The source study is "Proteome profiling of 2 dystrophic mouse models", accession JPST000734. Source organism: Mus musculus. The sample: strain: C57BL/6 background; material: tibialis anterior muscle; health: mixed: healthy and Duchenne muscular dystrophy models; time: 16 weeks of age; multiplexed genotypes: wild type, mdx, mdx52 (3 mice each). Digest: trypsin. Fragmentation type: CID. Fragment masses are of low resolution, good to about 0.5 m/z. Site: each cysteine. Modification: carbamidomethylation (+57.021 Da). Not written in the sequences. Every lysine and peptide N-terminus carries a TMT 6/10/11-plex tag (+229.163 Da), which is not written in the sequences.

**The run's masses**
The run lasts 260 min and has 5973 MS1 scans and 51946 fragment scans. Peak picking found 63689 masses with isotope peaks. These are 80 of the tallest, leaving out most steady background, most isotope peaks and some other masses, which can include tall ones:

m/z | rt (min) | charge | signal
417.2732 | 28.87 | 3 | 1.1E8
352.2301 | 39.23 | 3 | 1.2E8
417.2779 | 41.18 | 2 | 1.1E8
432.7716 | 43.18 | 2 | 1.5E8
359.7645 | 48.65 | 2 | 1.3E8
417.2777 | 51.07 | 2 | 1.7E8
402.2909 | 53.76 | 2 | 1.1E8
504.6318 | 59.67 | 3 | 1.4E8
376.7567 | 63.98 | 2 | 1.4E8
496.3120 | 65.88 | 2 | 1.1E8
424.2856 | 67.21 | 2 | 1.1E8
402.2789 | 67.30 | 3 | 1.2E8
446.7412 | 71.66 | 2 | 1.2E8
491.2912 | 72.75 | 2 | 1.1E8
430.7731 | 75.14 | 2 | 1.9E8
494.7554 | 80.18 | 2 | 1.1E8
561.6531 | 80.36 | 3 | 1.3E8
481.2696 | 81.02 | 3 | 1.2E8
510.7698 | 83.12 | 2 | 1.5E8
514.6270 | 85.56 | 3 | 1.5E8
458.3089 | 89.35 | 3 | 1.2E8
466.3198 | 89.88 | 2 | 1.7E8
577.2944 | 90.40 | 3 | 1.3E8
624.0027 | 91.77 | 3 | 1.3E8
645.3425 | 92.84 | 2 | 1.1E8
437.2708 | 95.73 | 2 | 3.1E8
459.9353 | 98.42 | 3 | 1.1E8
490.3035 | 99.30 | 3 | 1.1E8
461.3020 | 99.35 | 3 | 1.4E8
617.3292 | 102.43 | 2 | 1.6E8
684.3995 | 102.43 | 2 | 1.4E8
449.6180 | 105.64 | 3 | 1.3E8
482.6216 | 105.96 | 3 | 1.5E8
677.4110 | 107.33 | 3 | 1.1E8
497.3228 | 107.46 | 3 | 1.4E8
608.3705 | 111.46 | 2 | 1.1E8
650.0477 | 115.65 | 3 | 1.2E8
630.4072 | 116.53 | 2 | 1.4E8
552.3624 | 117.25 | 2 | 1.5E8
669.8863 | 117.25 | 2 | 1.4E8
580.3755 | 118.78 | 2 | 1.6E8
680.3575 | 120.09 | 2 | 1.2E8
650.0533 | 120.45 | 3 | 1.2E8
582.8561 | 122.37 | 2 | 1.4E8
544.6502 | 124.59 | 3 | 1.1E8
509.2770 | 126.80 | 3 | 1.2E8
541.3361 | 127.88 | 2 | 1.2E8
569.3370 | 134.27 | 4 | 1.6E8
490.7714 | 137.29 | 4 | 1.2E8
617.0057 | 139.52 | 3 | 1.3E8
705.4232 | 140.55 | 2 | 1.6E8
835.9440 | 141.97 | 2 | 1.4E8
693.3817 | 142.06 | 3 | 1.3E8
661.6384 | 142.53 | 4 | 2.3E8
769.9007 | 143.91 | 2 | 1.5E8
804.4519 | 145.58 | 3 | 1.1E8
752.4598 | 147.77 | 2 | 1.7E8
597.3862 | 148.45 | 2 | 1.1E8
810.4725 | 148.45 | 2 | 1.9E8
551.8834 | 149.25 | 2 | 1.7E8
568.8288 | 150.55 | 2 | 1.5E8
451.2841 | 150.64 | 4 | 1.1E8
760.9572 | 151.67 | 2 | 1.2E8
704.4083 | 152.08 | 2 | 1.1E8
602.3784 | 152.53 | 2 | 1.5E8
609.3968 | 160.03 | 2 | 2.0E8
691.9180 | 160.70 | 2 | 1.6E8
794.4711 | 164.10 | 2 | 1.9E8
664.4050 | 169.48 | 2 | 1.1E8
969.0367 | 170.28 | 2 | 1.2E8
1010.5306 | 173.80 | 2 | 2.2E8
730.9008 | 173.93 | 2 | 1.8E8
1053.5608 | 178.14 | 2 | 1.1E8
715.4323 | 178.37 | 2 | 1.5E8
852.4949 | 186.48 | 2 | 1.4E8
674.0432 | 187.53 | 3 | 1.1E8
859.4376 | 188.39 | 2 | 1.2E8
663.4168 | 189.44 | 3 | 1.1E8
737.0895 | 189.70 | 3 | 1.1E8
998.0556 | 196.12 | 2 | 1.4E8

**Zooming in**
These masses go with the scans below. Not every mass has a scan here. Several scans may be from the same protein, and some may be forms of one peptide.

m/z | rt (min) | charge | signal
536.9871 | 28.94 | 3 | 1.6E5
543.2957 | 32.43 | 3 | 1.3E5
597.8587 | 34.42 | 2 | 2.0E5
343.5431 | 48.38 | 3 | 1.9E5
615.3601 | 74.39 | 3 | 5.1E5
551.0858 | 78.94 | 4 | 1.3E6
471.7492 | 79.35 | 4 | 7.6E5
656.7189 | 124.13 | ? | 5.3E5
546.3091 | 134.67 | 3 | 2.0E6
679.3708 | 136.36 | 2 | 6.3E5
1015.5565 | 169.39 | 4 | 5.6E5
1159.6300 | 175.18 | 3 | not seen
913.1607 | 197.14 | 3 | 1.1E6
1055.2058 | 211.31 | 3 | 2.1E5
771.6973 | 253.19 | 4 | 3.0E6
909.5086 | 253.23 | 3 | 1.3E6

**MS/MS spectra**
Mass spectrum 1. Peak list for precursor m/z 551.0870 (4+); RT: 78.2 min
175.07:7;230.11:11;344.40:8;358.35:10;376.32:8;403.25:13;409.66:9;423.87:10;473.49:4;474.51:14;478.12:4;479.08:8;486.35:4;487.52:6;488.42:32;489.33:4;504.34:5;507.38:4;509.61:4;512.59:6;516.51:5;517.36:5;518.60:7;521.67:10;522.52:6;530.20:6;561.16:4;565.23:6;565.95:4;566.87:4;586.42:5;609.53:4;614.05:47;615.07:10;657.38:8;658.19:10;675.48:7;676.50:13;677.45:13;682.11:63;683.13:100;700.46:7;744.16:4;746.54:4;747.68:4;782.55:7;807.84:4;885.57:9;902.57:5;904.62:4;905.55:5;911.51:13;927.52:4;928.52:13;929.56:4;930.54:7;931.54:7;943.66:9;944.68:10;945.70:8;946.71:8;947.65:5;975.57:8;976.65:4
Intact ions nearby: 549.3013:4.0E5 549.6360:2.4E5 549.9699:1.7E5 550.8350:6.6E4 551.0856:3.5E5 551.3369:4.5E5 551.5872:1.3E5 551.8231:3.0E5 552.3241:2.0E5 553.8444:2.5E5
First choice: KGAMEPPKGNQK
Assignment confidence: 99%
Marked peaks:
358.35  b3++ or y1-H2O
376.32  y1
409.66  y7+++
423.87  b4++
486.35  y2-H2O
488.42  b5++
504.34  y2
614.05  y7++
657.38  y4-H2O
675.48  y4
744.16  y9++
975.57  b5
976.65  b5 13C

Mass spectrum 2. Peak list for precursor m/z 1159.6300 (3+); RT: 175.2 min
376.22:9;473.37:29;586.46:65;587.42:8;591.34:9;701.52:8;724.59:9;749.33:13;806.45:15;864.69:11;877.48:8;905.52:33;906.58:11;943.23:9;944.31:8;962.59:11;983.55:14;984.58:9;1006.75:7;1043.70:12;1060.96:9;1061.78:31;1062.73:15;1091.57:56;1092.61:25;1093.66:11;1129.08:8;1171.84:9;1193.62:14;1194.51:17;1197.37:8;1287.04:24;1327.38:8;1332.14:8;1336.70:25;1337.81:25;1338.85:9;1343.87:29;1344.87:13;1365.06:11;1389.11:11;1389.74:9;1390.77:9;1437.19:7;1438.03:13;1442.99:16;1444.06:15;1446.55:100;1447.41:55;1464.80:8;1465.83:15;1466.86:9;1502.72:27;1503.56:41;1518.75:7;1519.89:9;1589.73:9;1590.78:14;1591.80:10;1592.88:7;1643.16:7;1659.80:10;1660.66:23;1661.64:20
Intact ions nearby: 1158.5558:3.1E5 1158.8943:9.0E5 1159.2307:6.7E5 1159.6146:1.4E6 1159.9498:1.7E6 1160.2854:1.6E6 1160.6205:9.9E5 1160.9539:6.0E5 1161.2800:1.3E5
First choice: CSNSAGVGEPSETTEVTVVGDKLDIPK
Assignment confidence: 90%
Marked peaks:
376.22  y1
473.37  y2
586.46  y3
587.42  y3 13C
591.34  b3
701.52  y4
749.33  b5
806.45  b6
877.48  a7
905.52  b7
906.58  b7 13C
962.59  b8
1091.57  b9
1092.61  b9 13C
1171.84  y6
1193.62  y18++
1287.04  y20++ or y7
1327.38  y21-H2O++
1332.14  b22++
1336.70  y21++
1343.87  y8
1344.87  y8 13C
1365.06  y22++
1389.11  b23++
1437.19  b24-H2O++
1442.99  y9
1446.55  b24++
1502.72  b25++
1589.73  b14-NH3
1643.16  y11

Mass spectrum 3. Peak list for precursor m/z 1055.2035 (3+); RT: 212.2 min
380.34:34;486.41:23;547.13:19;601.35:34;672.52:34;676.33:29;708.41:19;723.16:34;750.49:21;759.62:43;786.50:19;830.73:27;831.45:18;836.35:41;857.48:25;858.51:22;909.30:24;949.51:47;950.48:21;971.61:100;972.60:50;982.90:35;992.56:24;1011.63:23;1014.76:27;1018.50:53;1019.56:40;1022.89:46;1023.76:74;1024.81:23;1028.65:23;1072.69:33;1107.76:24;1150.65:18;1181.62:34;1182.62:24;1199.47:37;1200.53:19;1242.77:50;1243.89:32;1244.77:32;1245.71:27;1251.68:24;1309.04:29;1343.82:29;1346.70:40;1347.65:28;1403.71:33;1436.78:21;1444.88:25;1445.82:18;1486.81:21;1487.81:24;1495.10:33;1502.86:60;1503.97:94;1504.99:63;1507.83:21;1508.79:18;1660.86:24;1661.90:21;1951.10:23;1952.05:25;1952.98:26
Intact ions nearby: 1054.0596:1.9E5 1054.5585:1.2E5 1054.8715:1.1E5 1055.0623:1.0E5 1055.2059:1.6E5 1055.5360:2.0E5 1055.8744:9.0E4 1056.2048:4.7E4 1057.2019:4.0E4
First choice: STEECLSYFGVSETTGLTPDQVKR picked at isotope +1
Assignment confidence: 75%
Marked peaks:
380.34  y4++
486.41  y6++
672.52  y10++
676.33  b4
723.16  y11++
759.62  y4
786.50  b12-H2O++
831.45  y13++
836.35  b5
857.48  y5-NH3
909.30  y15++
949.51  b6
950.48  b6 13C
971.61  y6
972.60  y6 13C
982.90  y16++
1018.50  b7-H2O
1019.56  b7-H2O 13C
1072.69  y7
1107.76  y18++
1181.62  b8-H2O
1182.62  b8-H2O 13C
1199.47  b8
1200.53  b8 13C
1242.77  y9
1243.89  y9 13C
1309.04  y21++
1343.82  y10
1346.70  b9
1347.65  b9 13C
1403.71  b10
1444.88  y11
1445.82  y11 13C
1495.10  b23++
1502.86  b11
1660.86  y13
1661.90  y13 13C

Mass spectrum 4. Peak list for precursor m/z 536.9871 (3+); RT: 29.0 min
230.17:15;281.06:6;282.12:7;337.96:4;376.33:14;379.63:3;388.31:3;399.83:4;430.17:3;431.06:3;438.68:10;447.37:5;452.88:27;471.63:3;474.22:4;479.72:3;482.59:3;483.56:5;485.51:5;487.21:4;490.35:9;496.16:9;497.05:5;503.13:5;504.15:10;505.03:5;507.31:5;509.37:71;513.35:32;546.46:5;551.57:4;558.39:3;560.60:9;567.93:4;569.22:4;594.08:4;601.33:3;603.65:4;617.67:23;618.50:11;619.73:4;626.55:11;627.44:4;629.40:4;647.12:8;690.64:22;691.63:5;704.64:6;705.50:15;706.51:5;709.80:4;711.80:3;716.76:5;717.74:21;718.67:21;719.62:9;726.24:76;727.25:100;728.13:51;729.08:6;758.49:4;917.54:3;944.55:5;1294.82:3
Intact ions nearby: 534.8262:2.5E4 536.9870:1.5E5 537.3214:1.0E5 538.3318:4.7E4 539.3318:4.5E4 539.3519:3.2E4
First choice: SKTESQNK
Assignment confidence: 99%
Marked peaks:
337.96  b2++
376.33  y1
388.31  b3++
452.88  b4++
490.35  y2
496.16  b5++
560.60  b6++
617.67  b7++
647.12  y7++
705.50  y4
706.51  y4 13C
758.49  b3-NH3

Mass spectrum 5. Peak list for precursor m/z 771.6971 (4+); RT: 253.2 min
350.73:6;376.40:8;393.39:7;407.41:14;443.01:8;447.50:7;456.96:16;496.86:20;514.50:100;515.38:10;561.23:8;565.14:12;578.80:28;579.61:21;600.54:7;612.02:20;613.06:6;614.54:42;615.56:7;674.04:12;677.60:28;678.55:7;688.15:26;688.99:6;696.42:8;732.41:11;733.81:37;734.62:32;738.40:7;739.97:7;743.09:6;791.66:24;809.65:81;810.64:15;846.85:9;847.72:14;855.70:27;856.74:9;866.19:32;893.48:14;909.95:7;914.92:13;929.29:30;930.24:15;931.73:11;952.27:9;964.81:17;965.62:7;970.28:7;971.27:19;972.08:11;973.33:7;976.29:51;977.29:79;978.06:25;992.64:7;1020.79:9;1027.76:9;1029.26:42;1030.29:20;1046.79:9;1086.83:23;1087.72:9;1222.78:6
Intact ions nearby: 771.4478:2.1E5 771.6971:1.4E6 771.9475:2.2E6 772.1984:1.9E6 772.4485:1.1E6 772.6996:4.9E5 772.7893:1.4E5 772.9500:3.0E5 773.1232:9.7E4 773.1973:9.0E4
First choice: LKLVDEAFQDLMTEVCKK
Assignment confidence: 99%
Marked peaks:
350.73  b2++
376.40  y1
407.41  b3++
447.50  y3++
456.96  b4++
496.86  y4++
514.50  b5++
578.80  b6++
612.02  y6++
614.54  b7++
677.60  y7++
688.15  b8++
733.81  y2 or y8++
743.09  b9-H2O++
791.66  y9++
809.65  b10++
855.70  y10++
866.19  b11++
893.48  y3
929.29  y11++
931.73  b12++
964.81  y12++
992.64  y4
1027.76  b5
1029.26  y13++
1046.79  b14++
1086.83  y14++
1222.78  y6

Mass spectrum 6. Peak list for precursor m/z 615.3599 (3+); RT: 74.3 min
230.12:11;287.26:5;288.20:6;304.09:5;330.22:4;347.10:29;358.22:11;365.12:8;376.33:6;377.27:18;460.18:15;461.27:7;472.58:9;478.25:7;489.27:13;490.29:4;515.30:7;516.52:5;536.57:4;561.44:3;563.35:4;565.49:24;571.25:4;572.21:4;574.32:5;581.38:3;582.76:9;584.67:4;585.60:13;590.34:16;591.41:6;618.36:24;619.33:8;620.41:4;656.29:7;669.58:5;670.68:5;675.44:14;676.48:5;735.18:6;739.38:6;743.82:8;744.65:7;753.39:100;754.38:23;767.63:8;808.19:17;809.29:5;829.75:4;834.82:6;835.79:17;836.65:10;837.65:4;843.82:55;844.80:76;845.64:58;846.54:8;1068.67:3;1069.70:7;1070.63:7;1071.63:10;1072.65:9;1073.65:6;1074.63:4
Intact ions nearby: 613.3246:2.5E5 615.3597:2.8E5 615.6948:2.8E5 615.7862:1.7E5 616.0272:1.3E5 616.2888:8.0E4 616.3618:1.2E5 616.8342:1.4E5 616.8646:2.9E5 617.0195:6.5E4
Compared with scan 1, the neutral mass is about 357.26 Da lighter. The peaks in common include scan 1's y1, y4 and y9++.
First choice: GAMEPPKGNQK
Assignment confidence: 90%
Marked peaks:
287.26  b1
330.22  a2
358.22  b2 or b5++
376.33  y1
377.27  y6+++
489.27  b3
490.29  b3 13C
565.49  y6++
585.60  b7++
590.34  a4
618.36  y3 or b4
675.44  y4
676.48  y4 13C
743.82  y9++

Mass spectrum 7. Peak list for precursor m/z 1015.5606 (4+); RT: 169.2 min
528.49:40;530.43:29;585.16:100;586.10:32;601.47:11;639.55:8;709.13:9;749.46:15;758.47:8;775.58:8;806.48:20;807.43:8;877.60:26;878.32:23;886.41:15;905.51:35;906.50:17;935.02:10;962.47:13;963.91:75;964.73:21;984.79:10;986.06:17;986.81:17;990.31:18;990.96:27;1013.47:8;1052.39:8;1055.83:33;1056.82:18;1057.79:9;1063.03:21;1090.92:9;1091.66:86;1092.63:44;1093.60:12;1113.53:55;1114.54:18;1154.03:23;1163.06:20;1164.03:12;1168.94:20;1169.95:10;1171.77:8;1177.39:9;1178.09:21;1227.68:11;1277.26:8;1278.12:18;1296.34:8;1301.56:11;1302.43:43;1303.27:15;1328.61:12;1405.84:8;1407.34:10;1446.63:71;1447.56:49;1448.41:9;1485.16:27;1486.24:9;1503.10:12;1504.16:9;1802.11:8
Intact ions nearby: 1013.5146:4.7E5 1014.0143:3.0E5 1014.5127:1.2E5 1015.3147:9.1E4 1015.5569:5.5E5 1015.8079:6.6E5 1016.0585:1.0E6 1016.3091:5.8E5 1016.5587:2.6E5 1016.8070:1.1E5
Relative to scan 2, this peptide measures about 582.35 Da heavier. The peaks in common include that scan's b5, b6, b7, b8, b9, b24++ and b25++. Moved by the same mass, divided by the ion's charge: scan 2's y2 to 1055.83 (y6 here), y3 to 1168.94 (y7 here), y18++ to 1485.16 (y22++ here).
First choice: CSNSAGVGEPSETTEVTVVGDKLDIPKAPGK
Assignment confidence: 99%
Marked peaks:
528.49  y6++
530.43  y3
585.16  y7++
601.47  y4
749.46  b5
775.58  y16+++
806.48  b6
807.43  b6 13C
877.60  y10++ or a7
905.51  b7
906.50  b7 13C
962.47  b8
963.91  y12++
1013.47  y13++
1052.39  y24+++
1055.83  y6
1056.82  y6 13C
1063.03  y14++
1091.66  b9
1092.63  b9 13C
1113.53  y15++
1163.06  y16++
1168.94  y7
1169.95  y7 13C
1227.68  y17++
1278.12  y18++
1328.61  y19++
1446.63  b24++
1485.16  y22++
1503.10  b25++

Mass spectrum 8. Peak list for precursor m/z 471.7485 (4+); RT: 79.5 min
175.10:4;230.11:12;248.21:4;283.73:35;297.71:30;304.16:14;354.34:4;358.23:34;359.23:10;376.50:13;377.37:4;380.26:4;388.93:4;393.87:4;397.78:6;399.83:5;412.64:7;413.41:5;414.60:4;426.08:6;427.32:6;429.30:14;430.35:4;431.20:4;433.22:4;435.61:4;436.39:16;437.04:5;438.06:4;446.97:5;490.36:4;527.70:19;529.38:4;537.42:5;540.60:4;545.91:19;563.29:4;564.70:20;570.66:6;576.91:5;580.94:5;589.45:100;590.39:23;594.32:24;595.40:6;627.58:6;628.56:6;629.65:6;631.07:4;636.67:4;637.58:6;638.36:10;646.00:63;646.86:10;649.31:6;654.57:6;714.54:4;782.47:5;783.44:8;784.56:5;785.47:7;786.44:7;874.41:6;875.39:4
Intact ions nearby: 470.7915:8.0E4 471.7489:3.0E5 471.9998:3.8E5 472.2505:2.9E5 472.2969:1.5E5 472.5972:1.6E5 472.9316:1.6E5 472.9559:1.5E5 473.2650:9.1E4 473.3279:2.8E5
First choice: QVHISGIRDSEEER
Assignment confidence: 99%
Marked peaks:
175.10  y1
297.71  b3++
304.16  y2
358.23  b1
359.23  b1 13C
429.30  a2
433.22  y3
527.70  b12+++
545.91  y9++
589.45  y10++
594.32  b3
595.40  b3 13C
646.00  y11++
649.31  y5
714.54  y12++

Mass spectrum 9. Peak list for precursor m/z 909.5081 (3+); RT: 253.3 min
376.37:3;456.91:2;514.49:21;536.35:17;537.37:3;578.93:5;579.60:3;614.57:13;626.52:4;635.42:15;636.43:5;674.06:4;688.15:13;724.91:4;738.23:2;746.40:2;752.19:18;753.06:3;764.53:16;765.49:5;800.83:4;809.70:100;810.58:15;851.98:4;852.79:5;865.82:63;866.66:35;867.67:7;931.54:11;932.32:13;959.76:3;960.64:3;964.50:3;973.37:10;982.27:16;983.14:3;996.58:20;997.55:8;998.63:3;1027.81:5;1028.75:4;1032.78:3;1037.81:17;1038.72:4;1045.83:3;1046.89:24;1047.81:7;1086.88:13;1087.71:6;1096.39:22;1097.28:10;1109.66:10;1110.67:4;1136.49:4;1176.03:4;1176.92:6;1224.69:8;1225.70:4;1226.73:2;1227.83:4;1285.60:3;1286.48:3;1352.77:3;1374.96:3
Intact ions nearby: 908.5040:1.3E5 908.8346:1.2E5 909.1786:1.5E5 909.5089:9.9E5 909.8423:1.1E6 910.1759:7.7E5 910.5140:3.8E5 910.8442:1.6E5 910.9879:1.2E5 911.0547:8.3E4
Relative to scan 5, this peptide measures about 357.26 Da lighter. The peaks in common include scan 5's b6++, b7++, b8++, b10++, b11++, b12++, b14++ and y1. Moved by the same mass: scan 5's y3 to 536.35 (y2 here), y4 to 635.42 (y3 here).
First choice: LKLVDEAFQDLMTEVCK
Assignment confidence: 99%
Marked peaks:
376.37  y1
456.91  b4++
514.49  b5++
536.35  y2
537.37  y2 13C
578.93  b6++
614.57  b7++
635.42  y3
636.43  y3 13C
688.15  b8++
746.40  y4-H2O
752.19  b9++
764.53  y4
765.49  y4 13C
809.70  b10++
865.82  b11++
931.54  b12++
973.37  b13-H2O++
982.27  b13++
996.58  y6
997.55  y6 13C
1027.81  b5
1028.75  b5 13C
1037.81  b14-H2O++
1046.89  b14++
1096.39  b15++
1109.66  y7
1110.67  y7 13C
1224.69  y8
1225.70  y8 13C
1227.83  b7
1352.77  y9
1374.96  b8

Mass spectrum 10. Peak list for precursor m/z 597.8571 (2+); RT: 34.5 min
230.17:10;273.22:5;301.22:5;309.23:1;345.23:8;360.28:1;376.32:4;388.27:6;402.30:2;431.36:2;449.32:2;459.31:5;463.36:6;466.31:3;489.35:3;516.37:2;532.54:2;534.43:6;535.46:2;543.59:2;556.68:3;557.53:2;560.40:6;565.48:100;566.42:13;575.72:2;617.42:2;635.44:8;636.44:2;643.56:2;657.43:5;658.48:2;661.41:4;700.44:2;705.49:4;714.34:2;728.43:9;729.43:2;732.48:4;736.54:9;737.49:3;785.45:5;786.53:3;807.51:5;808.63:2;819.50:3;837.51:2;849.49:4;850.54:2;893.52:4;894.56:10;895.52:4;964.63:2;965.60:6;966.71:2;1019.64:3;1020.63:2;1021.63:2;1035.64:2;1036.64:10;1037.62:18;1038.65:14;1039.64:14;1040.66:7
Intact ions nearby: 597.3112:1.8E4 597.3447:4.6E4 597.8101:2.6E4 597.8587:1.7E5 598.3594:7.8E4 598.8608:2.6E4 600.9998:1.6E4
First choice: ASATTASK
Assignment confidence: 99%
Marked peaks:
273.22  a1
301.22  b1
360.28  a2
376.32  y1
388.27  b2
431.36  a3
459.31  b3
463.36  y2
516.37  y3-H2O
534.43  y3
535.46  y3 13C
560.40  b4
617.42  y4-H2O
635.44  y4
636.44  y4 13C
661.41  b5
732.48  b6
736.54  y5
737.49  y5 13C
807.51  y6
808.63  y6 13C
819.50  b7
894.56  y7
895.52  y7 13C

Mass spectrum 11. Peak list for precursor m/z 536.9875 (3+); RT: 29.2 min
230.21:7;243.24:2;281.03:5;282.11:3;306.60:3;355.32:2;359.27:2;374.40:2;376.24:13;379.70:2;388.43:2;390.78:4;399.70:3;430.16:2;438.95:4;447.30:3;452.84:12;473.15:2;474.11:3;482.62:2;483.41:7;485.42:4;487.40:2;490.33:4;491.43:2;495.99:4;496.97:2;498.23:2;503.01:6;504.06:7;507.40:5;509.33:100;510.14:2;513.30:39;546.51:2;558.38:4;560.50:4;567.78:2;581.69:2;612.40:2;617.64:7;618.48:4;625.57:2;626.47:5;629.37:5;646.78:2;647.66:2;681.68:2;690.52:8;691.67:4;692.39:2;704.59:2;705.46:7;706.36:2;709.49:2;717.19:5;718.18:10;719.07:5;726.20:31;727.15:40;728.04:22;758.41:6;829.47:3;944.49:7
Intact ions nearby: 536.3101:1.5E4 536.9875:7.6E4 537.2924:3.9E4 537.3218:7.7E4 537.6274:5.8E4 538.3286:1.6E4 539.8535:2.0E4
The same precursor as scan 4 and at about the same time. Recurring here: that scan's b4++, b6++, y1, y2 and y4.
First choice: SKTESQNK
Assignment confidence: 90%
Marked peaks:
376.24  y1
452.84  b4++
490.33  y2
491.43  y2 13C
560.50  b6++
705.46  y4
706.36  y4 13C

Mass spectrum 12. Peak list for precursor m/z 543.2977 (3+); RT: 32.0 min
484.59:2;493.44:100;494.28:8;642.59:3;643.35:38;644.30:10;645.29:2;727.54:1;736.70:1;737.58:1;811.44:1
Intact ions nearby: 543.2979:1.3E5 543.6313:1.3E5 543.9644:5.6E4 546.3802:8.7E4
First choice: DKGEPGQEGPR
Assignment confidence: 85%
Marked peaks:
493.44  b5++
642.59  y10++
643.35  y6
644.30  y6 13C

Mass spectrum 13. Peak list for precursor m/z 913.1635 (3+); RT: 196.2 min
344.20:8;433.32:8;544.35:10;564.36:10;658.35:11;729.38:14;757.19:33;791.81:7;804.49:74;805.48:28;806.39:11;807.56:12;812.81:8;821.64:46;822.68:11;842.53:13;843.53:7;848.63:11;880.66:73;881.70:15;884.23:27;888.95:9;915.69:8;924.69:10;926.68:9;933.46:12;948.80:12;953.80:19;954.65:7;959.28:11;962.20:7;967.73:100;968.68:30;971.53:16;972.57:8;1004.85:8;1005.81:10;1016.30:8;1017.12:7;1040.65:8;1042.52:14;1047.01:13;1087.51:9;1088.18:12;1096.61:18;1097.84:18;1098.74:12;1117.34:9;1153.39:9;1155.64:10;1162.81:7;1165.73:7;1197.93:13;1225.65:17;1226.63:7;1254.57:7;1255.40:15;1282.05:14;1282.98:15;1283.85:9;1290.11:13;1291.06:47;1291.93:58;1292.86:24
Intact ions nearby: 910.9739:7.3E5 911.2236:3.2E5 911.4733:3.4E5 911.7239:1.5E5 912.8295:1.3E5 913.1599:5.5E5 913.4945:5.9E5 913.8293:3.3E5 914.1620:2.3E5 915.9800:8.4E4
First choice: NAENAIEALKEYEPE(me)MGK
Assignment confidence: 90%
Marked peaks:
344.20  b1
433.32  y2
544.35  b3
564.36  y3
658.35  b4
729.38  b5
757.19  b10++
804.49  y5
805.48  y5 13C
821.64  b11++
842.53  b6
843.53  b6 13C
848.63  y10++
884.23  y11++
933.46  y6
948.80  y12++
967.73  b13++
971.53  b7
972.57  b7 13C
1016.30  b14++
1040.65  y14++
1042.52  b8
1087.51  b15++
1096.61  y7
1097.84  y15++
1153.39  b16++ or y16-H2O++
1155.64  b9
1197.93  y17++
1225.65  y8
1226.63  y8 13C

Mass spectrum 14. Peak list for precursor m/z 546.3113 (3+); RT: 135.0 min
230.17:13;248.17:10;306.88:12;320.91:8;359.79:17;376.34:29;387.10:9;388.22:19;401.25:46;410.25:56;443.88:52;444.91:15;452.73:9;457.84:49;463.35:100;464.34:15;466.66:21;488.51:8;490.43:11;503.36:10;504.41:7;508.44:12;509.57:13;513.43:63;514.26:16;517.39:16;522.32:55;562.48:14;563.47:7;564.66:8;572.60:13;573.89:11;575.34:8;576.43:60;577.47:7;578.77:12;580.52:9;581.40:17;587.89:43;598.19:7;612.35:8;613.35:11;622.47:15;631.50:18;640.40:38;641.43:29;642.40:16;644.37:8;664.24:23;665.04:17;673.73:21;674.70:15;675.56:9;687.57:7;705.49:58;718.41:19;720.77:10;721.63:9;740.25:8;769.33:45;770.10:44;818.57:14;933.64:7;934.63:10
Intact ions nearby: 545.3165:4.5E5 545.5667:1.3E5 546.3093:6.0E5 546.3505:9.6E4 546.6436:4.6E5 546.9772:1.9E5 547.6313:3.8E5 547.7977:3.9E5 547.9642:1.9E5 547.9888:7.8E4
First choice: YGMHTLEISK
Assignment confidence: 99%
Marked peaks:
359.79  b4++
376.34  y1
410.25  b5++ or y5++
457.84  b6-H2O++
463.35  y2
464.34  y2 13C
522.32  b7-H2O++
576.43  y3
577.47  y3 13C
581.40  b3
587.89  b8++
631.50  b9++
687.57  y4-H2O
705.49  y4
718.41  b4
818.57  y5

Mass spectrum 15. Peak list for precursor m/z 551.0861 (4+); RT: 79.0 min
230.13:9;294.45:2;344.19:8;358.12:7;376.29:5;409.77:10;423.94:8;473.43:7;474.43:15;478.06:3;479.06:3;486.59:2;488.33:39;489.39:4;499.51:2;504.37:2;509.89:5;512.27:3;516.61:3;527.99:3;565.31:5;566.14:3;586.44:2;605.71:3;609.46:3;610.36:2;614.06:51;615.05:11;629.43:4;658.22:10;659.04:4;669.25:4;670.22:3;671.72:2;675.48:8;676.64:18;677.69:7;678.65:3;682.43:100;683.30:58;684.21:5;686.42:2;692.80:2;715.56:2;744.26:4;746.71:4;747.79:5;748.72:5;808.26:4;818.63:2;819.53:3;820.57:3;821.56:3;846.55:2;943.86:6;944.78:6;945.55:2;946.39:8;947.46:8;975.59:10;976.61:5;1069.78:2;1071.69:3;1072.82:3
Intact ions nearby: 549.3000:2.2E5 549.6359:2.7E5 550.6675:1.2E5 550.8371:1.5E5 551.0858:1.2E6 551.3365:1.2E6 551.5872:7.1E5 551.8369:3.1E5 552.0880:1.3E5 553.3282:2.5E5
The same precursor as scan 1. Shared peaks include that scan's b4++, b5, b5++, y1, y2, y4, y7++ and y7+++.
First choice: KGAMEPPKGNQK
Assignment confidence: 99%
Marked peaks:
376.29  y1
409.77  y7+++
423.94  b4++
488.33  b5++
504.37  y2
565.31  y6++
614.06  y7++
658.22  y4-NH3
659.04  y4-NH3 13C
675.48  y4
715.56  b3
846.55  b4
947.46  a5
975.59  b5
976.61  b5 13C

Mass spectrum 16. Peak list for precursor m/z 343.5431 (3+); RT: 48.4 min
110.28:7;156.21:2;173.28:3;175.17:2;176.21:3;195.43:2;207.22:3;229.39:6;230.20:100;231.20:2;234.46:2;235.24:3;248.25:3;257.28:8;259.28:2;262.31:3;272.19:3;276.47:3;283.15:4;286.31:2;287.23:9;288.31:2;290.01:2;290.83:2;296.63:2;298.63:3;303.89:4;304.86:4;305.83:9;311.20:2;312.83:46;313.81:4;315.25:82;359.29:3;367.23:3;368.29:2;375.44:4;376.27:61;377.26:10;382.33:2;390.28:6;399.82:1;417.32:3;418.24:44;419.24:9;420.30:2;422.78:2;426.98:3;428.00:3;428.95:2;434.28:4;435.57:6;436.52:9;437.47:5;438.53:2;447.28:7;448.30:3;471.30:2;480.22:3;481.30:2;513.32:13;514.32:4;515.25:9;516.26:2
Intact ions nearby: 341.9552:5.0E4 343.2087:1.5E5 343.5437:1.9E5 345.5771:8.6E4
First choice: GLGGPSRR
Assignment confidence: 90%
Marked peaks:
175.17  y1
287.23  b1
315.25  y6++
418.24  y3
419.24  y3 13C
515.25  y4
516.26  y4 13C

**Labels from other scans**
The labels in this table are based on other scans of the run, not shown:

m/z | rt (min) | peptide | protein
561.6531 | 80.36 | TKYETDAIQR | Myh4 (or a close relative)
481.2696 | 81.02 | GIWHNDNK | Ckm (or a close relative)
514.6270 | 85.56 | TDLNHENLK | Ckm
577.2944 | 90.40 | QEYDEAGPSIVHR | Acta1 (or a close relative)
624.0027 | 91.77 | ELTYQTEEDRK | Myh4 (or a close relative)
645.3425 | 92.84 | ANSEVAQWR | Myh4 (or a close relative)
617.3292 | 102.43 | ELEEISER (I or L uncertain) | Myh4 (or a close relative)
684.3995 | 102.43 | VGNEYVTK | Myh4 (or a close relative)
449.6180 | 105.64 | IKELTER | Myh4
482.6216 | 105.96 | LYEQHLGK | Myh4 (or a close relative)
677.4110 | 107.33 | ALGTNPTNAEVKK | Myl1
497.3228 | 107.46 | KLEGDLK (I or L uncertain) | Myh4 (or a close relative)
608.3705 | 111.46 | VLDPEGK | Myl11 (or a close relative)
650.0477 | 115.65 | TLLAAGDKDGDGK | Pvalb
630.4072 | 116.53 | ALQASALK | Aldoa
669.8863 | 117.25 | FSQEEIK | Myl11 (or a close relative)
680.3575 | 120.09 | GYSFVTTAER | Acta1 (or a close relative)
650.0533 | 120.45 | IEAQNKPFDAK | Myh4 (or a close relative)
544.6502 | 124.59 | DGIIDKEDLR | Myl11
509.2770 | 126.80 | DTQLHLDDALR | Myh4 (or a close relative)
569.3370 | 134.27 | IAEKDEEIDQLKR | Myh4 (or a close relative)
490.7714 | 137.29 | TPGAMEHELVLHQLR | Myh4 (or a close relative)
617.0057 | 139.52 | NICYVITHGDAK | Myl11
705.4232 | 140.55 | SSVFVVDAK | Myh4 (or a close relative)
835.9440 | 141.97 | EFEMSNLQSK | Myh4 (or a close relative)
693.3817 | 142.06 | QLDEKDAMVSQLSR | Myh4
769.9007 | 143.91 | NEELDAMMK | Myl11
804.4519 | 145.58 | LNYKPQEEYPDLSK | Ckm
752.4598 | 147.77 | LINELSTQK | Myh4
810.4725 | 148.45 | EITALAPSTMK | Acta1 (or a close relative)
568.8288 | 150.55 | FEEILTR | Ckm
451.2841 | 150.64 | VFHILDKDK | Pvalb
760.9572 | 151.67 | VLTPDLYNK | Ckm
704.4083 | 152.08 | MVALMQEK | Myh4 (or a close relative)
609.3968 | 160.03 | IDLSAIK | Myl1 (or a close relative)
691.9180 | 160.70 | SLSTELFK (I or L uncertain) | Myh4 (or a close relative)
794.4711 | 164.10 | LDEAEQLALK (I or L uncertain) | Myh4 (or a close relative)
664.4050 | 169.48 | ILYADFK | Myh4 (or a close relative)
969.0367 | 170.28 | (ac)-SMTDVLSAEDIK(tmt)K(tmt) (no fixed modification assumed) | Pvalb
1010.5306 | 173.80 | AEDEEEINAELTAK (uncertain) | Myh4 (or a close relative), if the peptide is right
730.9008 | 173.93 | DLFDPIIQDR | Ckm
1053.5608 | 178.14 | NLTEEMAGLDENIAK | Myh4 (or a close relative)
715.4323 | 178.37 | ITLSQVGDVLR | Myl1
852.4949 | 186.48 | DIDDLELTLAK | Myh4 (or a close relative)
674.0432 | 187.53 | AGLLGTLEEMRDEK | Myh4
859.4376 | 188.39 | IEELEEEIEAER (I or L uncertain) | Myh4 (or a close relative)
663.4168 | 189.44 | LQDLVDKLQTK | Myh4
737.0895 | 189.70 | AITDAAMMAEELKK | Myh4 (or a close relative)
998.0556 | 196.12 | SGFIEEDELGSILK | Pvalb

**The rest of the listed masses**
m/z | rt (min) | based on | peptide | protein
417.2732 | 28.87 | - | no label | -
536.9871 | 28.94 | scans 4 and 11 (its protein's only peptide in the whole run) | SKTESQNK | Mypn (rests on one peptide)
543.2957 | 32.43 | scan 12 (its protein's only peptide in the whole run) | DKGEPGQEGPR | Col7a1 (rests on one peptide)
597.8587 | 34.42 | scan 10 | ASATTASK | Naca
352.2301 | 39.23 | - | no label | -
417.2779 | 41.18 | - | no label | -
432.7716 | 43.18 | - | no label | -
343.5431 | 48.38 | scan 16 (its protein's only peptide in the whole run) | GLGGPSRR | Mast3 (rests on one peptide)
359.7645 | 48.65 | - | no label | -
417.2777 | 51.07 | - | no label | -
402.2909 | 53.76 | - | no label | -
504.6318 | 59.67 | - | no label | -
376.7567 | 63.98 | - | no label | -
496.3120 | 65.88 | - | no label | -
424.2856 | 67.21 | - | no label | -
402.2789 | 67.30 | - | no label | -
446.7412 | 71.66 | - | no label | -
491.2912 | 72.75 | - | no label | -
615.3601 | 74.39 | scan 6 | GAMEPPKGNQK | Myom1
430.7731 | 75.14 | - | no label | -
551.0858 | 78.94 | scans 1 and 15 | KGAMEPPKGNQK | Myom1
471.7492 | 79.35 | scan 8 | QVHISGIRDSEEER | Myom1
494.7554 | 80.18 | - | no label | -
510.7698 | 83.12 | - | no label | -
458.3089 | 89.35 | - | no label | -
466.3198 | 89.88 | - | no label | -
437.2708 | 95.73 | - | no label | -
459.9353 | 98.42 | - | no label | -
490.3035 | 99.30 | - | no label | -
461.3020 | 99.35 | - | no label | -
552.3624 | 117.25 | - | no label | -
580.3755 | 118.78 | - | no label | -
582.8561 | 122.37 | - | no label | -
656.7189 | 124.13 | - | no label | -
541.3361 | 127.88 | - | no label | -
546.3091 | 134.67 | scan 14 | YGMHTLEISK | Myom1
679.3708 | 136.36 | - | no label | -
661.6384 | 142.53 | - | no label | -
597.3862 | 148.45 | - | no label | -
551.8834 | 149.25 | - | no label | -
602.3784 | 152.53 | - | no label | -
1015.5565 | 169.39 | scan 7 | CSNSAGVGEPSETTEVTVVGDKLDIPKAPGK | Myom1
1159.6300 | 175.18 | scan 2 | CSNSAGVGEPSETTEVTVVGDKLDIPK | Myom1
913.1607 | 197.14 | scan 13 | NAENAIEALKEYEPE(me)MGK | Atp2a1 (or a close relative)
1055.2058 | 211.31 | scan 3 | STEECLSYFGVSETTGLTPDQVKR picked at isotope +1 (uncertain) | Atp2a1, if the peptide is right
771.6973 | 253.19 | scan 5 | LKLVDEAFQDLMTEVCKK | Myom1
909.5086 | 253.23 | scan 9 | LKLVDEAFQDLMTEVCK | Myom1

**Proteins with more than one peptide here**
- Scans 1, 2, 5, 6, 7, 8, 9, 14 and 15: 8 peptides of Myomesin-1 (Myom1, Q62234). These scans cover residues 156-169, 313-322, 694-724, 1423-1440 and 1654-1665 of its 1667 residues.